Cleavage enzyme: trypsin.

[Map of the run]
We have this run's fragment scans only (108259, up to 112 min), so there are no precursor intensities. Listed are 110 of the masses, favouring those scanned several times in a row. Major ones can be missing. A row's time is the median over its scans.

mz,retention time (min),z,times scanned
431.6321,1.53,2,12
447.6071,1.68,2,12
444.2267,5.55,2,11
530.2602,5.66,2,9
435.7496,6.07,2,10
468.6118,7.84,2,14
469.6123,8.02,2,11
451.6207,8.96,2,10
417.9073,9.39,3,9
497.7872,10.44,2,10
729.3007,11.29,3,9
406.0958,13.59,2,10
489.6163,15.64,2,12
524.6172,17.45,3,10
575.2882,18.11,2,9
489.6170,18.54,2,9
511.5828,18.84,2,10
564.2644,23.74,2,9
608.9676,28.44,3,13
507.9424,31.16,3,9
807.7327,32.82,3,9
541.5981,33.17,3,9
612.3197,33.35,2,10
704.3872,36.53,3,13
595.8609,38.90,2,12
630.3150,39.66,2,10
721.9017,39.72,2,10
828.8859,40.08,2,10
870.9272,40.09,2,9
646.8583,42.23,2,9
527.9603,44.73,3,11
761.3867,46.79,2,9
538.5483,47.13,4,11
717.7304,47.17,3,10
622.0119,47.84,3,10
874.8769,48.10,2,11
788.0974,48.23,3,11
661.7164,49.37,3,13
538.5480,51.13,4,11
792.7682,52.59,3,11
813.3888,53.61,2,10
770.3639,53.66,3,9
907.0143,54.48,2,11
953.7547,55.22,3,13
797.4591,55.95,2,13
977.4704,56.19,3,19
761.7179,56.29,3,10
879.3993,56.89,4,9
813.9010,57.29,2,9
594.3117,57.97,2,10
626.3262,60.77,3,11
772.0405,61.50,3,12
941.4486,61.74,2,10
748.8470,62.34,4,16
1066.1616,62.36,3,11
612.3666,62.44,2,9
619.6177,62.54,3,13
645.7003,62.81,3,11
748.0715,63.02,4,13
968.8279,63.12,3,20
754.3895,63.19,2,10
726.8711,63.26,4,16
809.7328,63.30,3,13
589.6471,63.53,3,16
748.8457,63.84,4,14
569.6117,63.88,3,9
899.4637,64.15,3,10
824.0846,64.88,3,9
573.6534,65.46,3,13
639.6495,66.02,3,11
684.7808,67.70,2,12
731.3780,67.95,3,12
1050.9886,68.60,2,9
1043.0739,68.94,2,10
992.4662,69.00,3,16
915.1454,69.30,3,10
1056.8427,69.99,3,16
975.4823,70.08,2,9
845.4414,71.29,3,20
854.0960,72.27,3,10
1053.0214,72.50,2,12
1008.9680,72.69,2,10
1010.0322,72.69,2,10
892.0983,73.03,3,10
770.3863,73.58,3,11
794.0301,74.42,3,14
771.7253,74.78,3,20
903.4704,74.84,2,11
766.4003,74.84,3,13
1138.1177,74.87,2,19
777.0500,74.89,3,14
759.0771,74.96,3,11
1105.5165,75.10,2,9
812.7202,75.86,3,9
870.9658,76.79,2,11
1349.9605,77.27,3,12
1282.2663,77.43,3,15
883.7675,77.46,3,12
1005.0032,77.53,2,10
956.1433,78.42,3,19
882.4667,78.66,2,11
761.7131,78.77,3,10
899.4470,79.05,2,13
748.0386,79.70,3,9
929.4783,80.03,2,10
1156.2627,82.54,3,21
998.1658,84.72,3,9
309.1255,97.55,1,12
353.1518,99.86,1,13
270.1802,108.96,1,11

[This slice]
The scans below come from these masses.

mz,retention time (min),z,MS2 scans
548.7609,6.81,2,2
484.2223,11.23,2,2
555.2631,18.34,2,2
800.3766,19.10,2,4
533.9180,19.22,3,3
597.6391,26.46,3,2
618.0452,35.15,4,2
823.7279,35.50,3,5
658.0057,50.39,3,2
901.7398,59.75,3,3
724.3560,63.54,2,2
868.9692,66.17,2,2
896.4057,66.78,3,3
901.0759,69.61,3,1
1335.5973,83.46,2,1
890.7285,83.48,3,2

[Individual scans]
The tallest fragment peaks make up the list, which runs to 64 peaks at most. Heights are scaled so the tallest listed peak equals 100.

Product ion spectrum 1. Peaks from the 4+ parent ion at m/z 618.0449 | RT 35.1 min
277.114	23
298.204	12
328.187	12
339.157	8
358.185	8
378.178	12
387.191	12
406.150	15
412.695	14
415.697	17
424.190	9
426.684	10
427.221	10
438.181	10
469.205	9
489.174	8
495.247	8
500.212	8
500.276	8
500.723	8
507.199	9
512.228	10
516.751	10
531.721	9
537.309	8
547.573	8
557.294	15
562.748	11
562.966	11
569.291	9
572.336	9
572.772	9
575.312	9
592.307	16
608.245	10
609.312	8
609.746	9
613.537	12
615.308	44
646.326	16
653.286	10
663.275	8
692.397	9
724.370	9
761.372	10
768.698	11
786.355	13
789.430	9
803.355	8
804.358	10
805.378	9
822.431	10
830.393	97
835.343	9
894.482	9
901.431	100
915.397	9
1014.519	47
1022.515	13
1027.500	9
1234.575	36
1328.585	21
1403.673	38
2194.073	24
Matched peaks:
277.114 b2
378.178 y7-H2O²⁺
387.191 y7²⁺
406.150 b3
415.697 y8²⁺
438.181 b7-H2O²⁺
507.199 b4
557.294 y11²⁺
613.537 prec-H2O⁴⁺
615.308 y5
830.393 y8
901.431 y9
1014.519 y10
Match: FEETEEKTASGFVLAGASHETTK
P(correct): 90%
Other possibilities: none

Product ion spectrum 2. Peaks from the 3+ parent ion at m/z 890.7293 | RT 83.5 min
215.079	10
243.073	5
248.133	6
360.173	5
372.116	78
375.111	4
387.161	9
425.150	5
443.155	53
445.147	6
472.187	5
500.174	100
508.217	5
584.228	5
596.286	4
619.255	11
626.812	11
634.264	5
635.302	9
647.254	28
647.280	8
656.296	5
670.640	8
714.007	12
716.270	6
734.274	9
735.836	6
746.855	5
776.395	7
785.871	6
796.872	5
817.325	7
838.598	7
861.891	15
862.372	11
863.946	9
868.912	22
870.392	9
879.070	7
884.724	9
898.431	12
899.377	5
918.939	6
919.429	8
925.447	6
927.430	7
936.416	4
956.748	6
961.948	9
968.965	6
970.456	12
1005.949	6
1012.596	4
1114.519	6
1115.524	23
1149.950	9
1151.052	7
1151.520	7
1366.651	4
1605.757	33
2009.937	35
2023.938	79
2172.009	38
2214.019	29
Matched peaks:
372.116 b3
425.150 b4-H2O
443.155 b4
472.187 a5
500.174 b5
619.255 a6
635.302 y11-NH3²⁺
647.254 b6
716.270 b7-H2O
734.274 b7
868.912 y15²⁺
884.724 prec-H2O³⁺
925.447 y16²⁺
968.965 y17²⁺
1114.519 y20²⁺
1605.757 y14
2023.938 y18
Match: C(pyrocam)VEAGFSSIMFDGSHYPIEENVAK
P(correct): 40%
Other possibilities: something unlisted (60%)

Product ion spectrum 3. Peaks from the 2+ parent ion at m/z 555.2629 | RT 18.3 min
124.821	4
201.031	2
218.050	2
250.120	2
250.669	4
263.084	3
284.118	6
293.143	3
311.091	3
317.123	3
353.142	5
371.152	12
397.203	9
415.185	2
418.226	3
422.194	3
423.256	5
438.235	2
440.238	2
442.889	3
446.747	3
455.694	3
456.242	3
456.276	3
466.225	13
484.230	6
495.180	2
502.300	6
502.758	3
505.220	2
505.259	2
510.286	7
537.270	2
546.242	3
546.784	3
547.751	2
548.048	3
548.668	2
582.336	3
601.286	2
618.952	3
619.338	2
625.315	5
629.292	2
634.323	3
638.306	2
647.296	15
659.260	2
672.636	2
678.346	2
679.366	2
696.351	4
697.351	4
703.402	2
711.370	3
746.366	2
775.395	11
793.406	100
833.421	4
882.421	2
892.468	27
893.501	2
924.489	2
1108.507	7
Matched peaks:
293.143 y2-NH3
317.123 b3
371.152 internal PADS
397.203 y7²⁺
423.256 y3
438.235 y8-NH3²⁺
446.747 y8²⁺
510.286 y4
625.315 y5
647.296 internal PADSIY
678.346 y6-H2O
696.351 y6
775.395 y7-H2O
793.406 y7
892.468 y8
Match: GC(cam)VPADSIYK
P(correct): 99%
Other possibilities: none

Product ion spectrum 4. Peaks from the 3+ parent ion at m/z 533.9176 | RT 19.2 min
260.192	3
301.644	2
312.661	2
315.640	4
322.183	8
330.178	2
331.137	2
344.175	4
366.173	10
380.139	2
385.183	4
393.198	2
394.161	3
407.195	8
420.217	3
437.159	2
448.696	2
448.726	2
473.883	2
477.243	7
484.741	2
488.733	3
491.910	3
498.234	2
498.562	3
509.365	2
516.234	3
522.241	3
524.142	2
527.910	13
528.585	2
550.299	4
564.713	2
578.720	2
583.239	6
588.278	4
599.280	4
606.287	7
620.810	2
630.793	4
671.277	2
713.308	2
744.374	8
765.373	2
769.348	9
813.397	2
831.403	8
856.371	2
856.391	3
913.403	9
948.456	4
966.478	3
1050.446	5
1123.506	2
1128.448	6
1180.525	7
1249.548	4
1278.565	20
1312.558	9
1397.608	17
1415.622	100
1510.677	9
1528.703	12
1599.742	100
Matched peaks:
260.192 y2
322.183 b3
344.175 b6²⁺
366.173 internal HLD
380.139 internal SYE
385.183 y6²⁺
407.195 b8-H2O²⁺
420.217 y3
448.696 y8-NH3²⁺
477.243 y4
488.733 b9-H2O²⁺
527.910 prec-H2O³⁺
550.299 b5
583.239 y10²⁺
588.278 y5-H2O
606.287 y5
744.374 b7
769.348 y6
813.397 b8-H2O
831.403 b8
856.391 y7
913.403 y8
1050.446 y9
1123.506 b10
1180.525 b11
1278.565 y11
1397.608 y12-H2O
1415.622 y12
1510.677 y13-H2O
1528.703 y13
1599.742 prec
Match: ALHLDHGSYEGC(cam)LK
P(correct): 99%
Other possibilities: none

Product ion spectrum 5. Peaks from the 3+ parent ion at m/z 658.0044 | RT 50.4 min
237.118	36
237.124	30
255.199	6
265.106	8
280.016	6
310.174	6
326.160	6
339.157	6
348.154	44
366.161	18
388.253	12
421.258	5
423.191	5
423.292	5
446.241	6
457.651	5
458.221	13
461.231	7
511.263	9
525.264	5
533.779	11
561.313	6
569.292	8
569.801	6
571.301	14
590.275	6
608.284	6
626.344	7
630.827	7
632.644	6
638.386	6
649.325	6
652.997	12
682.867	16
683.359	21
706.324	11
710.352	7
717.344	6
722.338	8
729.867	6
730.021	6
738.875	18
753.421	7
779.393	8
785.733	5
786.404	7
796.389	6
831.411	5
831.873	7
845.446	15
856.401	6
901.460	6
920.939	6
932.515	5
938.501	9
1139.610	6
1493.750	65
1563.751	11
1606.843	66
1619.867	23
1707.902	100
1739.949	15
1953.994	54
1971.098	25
Matched peaks:
237.124 a2
348.154 b3-H2O
366.161 b3
388.253 y4
458.221 internal TIEN
461.231 b4-H2O
525.264 y10-NH3²⁺
533.779 y10²⁺
569.292 y11²⁺
590.275 b5-H2O
608.284 b5
638.386 y6
682.867 y13²⁺
722.338 b6
738.875 y14-NH3²⁺
753.421 y7
845.446 y16-H2O²⁺
938.501 y9
1493.750 y14
1606.843 y15
1707.902 y16
Match: TYTIENLAQQGDHIVAAK
P(correct): 99%
Other possibilities: none

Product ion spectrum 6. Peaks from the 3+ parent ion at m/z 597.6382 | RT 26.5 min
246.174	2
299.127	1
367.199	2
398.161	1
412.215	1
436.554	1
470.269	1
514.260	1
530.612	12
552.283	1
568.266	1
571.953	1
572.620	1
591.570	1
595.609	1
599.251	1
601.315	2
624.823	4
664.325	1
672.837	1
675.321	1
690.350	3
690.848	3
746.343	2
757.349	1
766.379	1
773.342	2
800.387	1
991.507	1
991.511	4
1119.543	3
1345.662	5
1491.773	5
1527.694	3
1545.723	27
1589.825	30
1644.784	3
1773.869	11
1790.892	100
Matched peaks:
299.127 b3
412.215 b4
530.612 y13³⁺
624.823 y10²⁺
690.350 y11²⁺
690.848 y11²⁺ 13C
746.343 internal PFTRED
800.387 b7
991.511 y8
1527.694 b13-H2O
1545.723 b13
1589.825 y13
1644.784 b14
1790.892 prec
Match: SNPLMKEPFTREDVK
P(correct): 90%
Other possibilities: none

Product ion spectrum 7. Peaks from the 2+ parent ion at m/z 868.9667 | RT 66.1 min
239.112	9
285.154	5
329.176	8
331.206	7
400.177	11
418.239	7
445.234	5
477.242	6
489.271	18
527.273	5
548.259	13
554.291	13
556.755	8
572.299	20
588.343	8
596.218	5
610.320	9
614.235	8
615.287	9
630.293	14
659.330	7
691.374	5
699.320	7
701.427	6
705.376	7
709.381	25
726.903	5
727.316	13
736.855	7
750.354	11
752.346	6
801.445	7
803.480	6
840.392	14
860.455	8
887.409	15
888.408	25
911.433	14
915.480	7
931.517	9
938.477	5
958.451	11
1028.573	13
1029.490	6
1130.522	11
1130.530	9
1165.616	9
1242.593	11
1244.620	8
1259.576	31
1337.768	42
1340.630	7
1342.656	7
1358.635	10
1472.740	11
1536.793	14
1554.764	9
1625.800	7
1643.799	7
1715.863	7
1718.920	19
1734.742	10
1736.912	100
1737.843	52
Matched peaks:
285.154 b3
400.177 b4
610.320 b6
691.374 b7-H2O
709.381 b7
726.903 y14²⁺
801.445 y8
860.455 prec-NH3²⁺
915.480 y9
1028.573 y10
1337.768 y13
Match: GNLDPLVINNGIGALEK
P(correct): 90%
Other possibilities: none
Probably mixed in: HTC(cam)GGTLIASNFVLTAAHC(cam)ISNTR (3+), giving b2 239.112, b6 614.235, b7 727.316, y6 750.354, b8 840.392, y7 887.409, b9 911.433, y8 958.451, y10 1130.530, b12 1259.576, b13 1358.635, b16 1643.799

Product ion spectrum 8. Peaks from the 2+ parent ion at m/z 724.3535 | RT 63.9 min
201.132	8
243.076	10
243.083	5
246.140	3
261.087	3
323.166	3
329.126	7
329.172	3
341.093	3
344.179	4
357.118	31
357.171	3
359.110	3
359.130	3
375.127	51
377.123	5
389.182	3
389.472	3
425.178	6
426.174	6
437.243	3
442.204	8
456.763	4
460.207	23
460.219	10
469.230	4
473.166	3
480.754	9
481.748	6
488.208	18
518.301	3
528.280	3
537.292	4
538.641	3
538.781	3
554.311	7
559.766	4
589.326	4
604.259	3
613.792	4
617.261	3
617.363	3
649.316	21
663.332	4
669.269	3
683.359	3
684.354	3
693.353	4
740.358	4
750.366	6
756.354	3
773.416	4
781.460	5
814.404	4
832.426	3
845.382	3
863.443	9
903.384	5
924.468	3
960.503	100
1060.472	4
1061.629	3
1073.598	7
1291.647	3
Matched peaks:
243.083 b2-H2O
261.087 b2
344.179 internal TIE
357.118 b3-H2O
375.127 b3
389.182 y3-H2O
460.219 a4
480.754 y8²⁺
488.208 b4
528.280 y9-H2O²⁺
537.292 y9²⁺
554.311 internal PLTIE
649.316 y5
683.359 internal PLTIEE
750.366 y6
863.443 y7
960.503 y8
1073.598 y9
Match: EMNIPLTIEEMK
P(correct): 95%
Other possibilities: none

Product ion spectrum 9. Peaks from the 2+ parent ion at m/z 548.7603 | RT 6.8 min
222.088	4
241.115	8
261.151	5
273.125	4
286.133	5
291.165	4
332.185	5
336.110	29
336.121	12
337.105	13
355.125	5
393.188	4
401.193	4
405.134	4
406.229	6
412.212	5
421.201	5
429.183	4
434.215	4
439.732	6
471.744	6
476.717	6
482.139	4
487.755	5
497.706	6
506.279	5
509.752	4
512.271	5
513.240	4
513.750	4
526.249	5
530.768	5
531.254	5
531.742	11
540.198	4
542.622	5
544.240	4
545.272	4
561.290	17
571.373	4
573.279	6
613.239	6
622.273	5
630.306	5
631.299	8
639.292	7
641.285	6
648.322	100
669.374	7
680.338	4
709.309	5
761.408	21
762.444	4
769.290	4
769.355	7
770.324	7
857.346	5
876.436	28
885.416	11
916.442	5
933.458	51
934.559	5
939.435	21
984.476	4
Matched peaks:
336.121 b3
561.290 y5
630.306 y6-H2O
631.299 y6-NH3
648.322 y6
761.408 y7
876.436 y8
916.442 y9-NH3
933.458 y9
Match: YGDLSNQATK
P(correct): 99%
Other possibilities: none

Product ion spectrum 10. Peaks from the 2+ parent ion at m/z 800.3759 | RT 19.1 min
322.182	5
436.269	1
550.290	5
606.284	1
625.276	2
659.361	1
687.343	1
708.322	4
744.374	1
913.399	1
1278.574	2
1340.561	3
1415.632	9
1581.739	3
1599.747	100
Same neutral mass as scan 4, at another charge and at about the same time. The peaks in common include scan 4's b3, b5, b7, y5, y8, y11 and y12.
Matched peaks:
322.182 b3
550.290 b5
606.284 y5
659.361 a6
687.343 b6
708.322 y12²⁺
744.374 b7
913.399 y8
1278.574 y11
1340.561 b12
1415.632 y12
1599.747 prec
Match: ALHLDHGSYEGC(cam)LK
P(correct): 99%
Other possibilities: none

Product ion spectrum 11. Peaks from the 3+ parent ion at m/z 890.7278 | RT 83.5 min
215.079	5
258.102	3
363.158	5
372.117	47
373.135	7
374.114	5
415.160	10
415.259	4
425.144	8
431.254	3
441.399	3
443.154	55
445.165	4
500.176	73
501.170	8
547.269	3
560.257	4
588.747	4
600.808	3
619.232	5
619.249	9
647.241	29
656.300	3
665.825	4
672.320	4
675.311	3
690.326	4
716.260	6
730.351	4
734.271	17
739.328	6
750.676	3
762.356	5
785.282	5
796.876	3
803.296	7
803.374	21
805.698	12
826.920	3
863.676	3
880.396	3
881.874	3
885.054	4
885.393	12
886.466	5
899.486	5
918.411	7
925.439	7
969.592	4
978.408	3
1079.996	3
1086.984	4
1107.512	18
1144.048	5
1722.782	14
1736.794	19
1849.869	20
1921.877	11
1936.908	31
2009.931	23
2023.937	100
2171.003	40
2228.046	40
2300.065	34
Matched peaks:
215.079 a2
372.117 b3
373.135 internal EEN
415.160 a4
425.144 b4-H2O
431.254 y4
443.154 b4
500.176 b5
619.249 a6
647.241 b6
672.320 y6-NH3
716.260 b7-H2O
734.271 b7
803.296 b8-H2O
803.374 y14²⁺
885.054 prec-NH3³⁺
885.393 prec-NH3³⁺ 13C
899.486 y8
925.439 y16²⁺
1736.794 y15
1849.869 y16
1936.908 y17
2023.937 y18
2171.003 y19
2228.046 y20
Match: C(pyrocam)VEAGFSSIMFDGSHYPIEENVAK
P(correct): 40%
Other possibilities: something unlisted (60%)

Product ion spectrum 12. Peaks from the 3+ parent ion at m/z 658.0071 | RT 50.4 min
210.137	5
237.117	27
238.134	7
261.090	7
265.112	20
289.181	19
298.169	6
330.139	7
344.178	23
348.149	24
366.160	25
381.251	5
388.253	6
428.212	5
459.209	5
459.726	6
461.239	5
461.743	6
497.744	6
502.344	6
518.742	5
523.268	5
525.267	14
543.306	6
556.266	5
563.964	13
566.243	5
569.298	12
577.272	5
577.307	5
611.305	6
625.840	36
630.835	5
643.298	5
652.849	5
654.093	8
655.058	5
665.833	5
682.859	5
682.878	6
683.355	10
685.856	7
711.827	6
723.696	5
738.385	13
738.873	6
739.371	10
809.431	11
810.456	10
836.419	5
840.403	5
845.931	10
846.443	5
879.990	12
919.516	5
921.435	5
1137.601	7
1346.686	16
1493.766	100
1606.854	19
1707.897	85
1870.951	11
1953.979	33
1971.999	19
Same precursor as scan 5 and at about the same time. The peaks in common include scan 5's b3, y4, y11²⁺, y13²⁺, y14, y15 and y16.
Matched peaks:
237.117 a2
265.112 b2
289.181 y3
344.178 internal TIE
348.149 b3-H2O
366.160 b3
388.253 y4
428.212 internal ENLA
461.239 b4-H2O
525.267 y10-NH3²⁺
569.298 y11²⁺
625.840 y12²⁺
682.859 y13²⁺
738.385 y14-H2O²⁺
738.873 y14-NH3²⁺
739.371 y14-NH3²⁺ 13C
810.456 y8
845.931 y16-NH3²⁺
1137.601 y11
1346.686 y13-H2O
1493.766 y14
1606.854 y15
1707.897 y16
1870.951 y17
1971.999 prec
Match: TYTIENLAQQGDHIVAAK
P(correct): 99%
Other possibilities: none

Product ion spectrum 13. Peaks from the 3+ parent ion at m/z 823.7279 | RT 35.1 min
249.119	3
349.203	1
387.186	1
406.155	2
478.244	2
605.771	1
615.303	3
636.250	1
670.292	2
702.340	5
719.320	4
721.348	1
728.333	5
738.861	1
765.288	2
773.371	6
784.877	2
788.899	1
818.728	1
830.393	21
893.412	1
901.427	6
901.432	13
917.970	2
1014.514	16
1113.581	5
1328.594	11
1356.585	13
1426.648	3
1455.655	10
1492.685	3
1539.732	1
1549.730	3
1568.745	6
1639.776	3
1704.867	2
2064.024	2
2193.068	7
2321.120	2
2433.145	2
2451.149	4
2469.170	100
Same neutral mass as scan 1, in a different charge state and at about the same time. The peaks in common include scan 1's b3, y5, y7²⁺, y8, y9 and y10.
Matched peaks:
249.119 a2
349.203 y3
387.186 y7²⁺
406.155 b3
478.244 y4
615.303 y5
636.250 b5
670.292 b12-NH3²⁺
702.340 y6
719.320 b13-H2O²⁺
728.333 b13²⁺
765.288 b6
773.371 y7
784.877 b14²⁺
788.899 y16²⁺
830.393 y8
901.432 y9
1014.514 y10
1113.581 y11
1328.594 a12
1356.585 b12
1455.655 b13
1568.745 b14
1639.776 b15
1704.867 y17
2064.024 y20
2193.068 y21
2469.170 prec
Match: FEETEEKTASGFVLAGASHETTK
P(correct): 99%
Other possibilities: none

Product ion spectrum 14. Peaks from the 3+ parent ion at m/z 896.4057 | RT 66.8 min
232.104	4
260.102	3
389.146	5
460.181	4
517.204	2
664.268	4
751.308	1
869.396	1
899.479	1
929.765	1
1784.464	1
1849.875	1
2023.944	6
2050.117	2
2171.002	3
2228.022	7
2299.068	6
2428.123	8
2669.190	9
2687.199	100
Matched peaks:
260.102 b2
389.146 b3
460.181 b4
517.204 b5
664.268 b6
751.308 b7
899.479 y8
1849.875 y16
2023.944 y18
2171.002 y19
2228.022 y20
2299.068 y21
2428.123 y22
2687.199 prec
Match: C(cam)VEAGFSSIMFDGSHYPIEENVAK
P(correct): 90%
Other possibilities: none

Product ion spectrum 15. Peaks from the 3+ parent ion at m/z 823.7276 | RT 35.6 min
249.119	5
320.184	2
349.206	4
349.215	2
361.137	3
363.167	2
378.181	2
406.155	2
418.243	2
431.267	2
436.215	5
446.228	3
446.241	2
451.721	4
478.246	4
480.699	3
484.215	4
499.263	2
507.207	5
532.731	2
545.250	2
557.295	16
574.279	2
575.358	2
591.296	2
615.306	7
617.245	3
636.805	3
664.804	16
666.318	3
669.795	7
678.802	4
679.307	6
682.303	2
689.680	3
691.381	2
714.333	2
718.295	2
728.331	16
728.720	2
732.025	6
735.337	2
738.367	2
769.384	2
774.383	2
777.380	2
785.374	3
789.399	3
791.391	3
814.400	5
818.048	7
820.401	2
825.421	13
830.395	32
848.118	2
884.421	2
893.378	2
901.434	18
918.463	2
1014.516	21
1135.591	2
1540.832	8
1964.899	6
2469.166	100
The same precursor as scan 13 and at about the same time. The peaks in common include that scan's b3, b13²⁺, y3, y4, y5, y8, y9 and y10.
Matched peaks:
249.119 a2
349.206 y3
363.167 internal ASGF
378.181 y7-H2O²⁺
406.155 b3
478.246 y4
507.207 b4
557.295 y11²⁺
615.306 y5
669.795 b12-H2O²⁺
678.802 b12²⁺
679.307 b12²⁺ 13C
728.331 b13²⁺
738.367 y15²⁺
818.048 prec-NH3³⁺
820.401 b15²⁺
830.395 y8
884.421 b17²⁺
893.378 b7
901.434 y9
1014.516 y10
2469.166 prec
Match: FEETEEKTASGFVLAGASHETTK
P(correct): 99%
Other possibilities: none

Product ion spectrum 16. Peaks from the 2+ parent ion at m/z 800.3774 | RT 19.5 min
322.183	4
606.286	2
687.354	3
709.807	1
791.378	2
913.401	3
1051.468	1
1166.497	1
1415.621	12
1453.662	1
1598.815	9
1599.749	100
Same precursor as scan 10 and at about the same time. The peaks in common include scan 10's b3, b6, y5, y8 and y12.
Matched peaks:
322.183 b3
606.286 y5
687.354 b6
791.378 prec-H2O²⁺
913.401 y8
1415.621 y12
1453.662 b13
1599.749 prec
Match: ALHLDHGSYEGC(cam)LK
P(correct): 90%
Other possibilities: none

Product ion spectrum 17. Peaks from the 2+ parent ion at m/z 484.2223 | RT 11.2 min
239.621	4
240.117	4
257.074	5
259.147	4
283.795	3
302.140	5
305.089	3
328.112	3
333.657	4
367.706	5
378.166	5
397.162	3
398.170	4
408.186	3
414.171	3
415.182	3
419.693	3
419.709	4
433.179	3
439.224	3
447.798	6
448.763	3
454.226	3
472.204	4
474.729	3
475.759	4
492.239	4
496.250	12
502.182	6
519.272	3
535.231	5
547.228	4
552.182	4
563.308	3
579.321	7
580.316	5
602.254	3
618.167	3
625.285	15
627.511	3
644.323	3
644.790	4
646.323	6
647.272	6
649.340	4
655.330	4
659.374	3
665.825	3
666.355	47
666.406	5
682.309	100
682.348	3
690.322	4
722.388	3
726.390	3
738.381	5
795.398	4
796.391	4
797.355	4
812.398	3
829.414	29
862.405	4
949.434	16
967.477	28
Matched peaks:
239.621 y4-H2O²⁺
240.117 y4-NH3²⁺
439.224 y3
472.204 b5
496.250 y4
625.285 y5
682.309 y6
795.398 y7
Match: DGIGEGYTR
P(correct): 98%
Other possibilities: none

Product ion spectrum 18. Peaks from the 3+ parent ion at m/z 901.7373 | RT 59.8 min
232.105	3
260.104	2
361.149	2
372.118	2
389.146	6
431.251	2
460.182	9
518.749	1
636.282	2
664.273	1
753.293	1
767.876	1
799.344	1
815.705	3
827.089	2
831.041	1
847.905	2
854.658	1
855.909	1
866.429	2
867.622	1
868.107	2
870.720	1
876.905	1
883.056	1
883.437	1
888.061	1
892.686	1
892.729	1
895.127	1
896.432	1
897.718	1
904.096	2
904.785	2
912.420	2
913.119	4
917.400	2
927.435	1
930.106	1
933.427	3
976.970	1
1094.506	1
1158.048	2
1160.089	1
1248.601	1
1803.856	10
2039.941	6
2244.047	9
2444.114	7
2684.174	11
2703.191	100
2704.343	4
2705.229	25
Compared with scan 14, the neutral mass is about 15.99 Da heavier. Recurring here: that scan's b2, b3, b4 and b6. Moved by the same mass: that scan's y18 to 2039.941, y20 to 2244.047, y22 to 2444.114.
Matched peaks:
260.104 b2
361.149 a3
389.146 b3
460.182 b4
636.282 a6
664.273 b6
876.905 y15²⁺
933.427 y16²⁺
976.970 y17²⁺
1158.048 y21²⁺
2039.941 y18
2244.047 y20
2444.114 y22
Match: C(cam)VEAGFSSIM(ox)FDGSHYPIEENVAK
P(correct): 90%
Other possibilities: none

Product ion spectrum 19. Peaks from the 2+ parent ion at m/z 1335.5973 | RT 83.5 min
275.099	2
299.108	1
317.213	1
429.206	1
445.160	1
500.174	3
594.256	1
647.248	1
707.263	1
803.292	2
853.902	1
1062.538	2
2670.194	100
Matched peaks:
317.213 y3
500.174 b5
647.248 b6
803.292 b8-H2O
1062.538 y9
2670.194 prec
Match: C(pyrocam)VEAGFSSIMFDGSHYPIEENVAK
P(correct): 35%
Other possibilities: something unlisted (65%)

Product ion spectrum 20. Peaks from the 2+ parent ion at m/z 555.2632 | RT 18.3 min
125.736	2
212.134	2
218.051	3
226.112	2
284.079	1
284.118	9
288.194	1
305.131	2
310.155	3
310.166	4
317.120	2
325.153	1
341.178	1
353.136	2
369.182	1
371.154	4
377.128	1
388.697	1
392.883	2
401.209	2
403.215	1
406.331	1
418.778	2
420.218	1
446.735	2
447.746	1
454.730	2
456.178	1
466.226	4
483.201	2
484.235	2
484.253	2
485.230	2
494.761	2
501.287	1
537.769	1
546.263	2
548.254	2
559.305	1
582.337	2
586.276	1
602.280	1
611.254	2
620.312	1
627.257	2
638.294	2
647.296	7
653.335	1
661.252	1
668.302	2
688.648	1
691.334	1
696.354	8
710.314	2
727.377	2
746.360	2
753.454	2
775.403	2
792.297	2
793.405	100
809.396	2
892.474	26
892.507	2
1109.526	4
Same precursor as scan 3 and at about the same time. The peaks in common include that scan's y6, y7 and y8.
Matched peaks:
371.154 internal PADS
388.697 y7-NH3²⁺
446.735 y8²⁺
546.263 prec-H2O²⁺
696.354 y6
775.403 y7-H2O
793.405 y7
892.474 y8
1109.526 prec
Match: GC(cam)VPADSIYK
P(correct): 80%
Other possibilities: something unlisted (20%)

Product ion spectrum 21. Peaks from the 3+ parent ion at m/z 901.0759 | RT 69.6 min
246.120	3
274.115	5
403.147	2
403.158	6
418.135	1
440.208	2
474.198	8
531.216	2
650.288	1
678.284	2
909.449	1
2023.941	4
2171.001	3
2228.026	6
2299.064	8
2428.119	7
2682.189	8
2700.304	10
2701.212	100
Matched peaks:
403.158 b3
474.198 b4
531.216 b5
650.288 a6
678.284 b6
2023.941 y18
2171.001 y19
2228.026 y20
2299.064 y21
2701.212 prec
Match: C(cam)VE(me)AGFSSIMFDGSHYPIEENVAK
P(correct): 35%
Other possibilities: something unlisted (65%)

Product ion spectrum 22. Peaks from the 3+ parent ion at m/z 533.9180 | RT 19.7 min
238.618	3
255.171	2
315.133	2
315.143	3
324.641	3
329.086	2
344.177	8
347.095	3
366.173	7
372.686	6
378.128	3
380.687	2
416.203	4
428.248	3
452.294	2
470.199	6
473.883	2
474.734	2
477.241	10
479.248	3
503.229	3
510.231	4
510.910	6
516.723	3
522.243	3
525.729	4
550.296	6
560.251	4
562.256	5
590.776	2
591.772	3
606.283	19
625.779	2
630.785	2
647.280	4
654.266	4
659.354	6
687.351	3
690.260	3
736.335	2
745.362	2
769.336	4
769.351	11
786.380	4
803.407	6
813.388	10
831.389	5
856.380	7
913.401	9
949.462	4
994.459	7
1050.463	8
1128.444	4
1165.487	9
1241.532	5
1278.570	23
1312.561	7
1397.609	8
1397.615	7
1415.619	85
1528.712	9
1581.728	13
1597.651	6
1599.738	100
Same precursor as scan 4 and at about the same time. The peaks in common include scan 4's y5, y6, y7, y8, y9, y11, y12 and y13.
Matched peaks:
344.177 b6²⁺
366.173 internal HLD
372.686 b7²⁺
416.203 b8²⁺
477.241 y4
503.229 internal HLDH
516.723 y9-H2O²⁺
525.729 y9²⁺
550.296 b5
562.256 b10²⁺
590.776 b11²⁺
606.283 y5
630.785 y11-H2O²⁺
659.354 a6
687.351 b6
769.351 y6
803.407 a8
813.388 b8-H2O
831.389 b8
856.380 y7
913.401 y8
994.459 b9
1050.463 y9
1165.487 y10
1278.570 y11
1397.615 y12-H2O
1415.619 y12
1528.712 y13
1599.738 prec
Match: ALHLDHGSYEGC(cam)LK
P(correct): 99%
Other possibilities: none

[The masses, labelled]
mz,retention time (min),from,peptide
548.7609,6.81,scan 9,YGDLSNQATK
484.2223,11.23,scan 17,DGIGEGYTR
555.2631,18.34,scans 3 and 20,GC(cam)VPADSIYK
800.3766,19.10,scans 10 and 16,ALHLDHGSYEGC(cam)LK
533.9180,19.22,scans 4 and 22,ALHLDHGSYEGC(cam)LK
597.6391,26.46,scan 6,SNPLMKEPFTREDVK
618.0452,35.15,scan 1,FEETEEKTASGFVLAGASHETTK
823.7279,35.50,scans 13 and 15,FEETEEKTASGFVLAGASHETTK
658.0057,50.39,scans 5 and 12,TYTIENLAQQGDHIVAAK
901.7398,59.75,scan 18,C(cam)VEAGFSSIM(ox)FDGSHYPIEENVAK
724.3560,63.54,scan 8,EMNIPLTIEEMK
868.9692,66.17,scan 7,GNLDPLVINNGIGALEK
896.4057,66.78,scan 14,C(cam)VEAGFSSIMFDGSHYPIEENVAK
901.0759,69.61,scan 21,C(cam)VE(me)AGFSSIMFDGSHYPIEENVAK (only a guess)
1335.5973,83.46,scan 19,C(pyrocam)VEAGFSSIMFDGSHYPIEENVAK (only a guess)
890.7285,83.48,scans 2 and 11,C(pyrocam)VEAGFSSIMFDGSHYPIEENVAK (only a guess)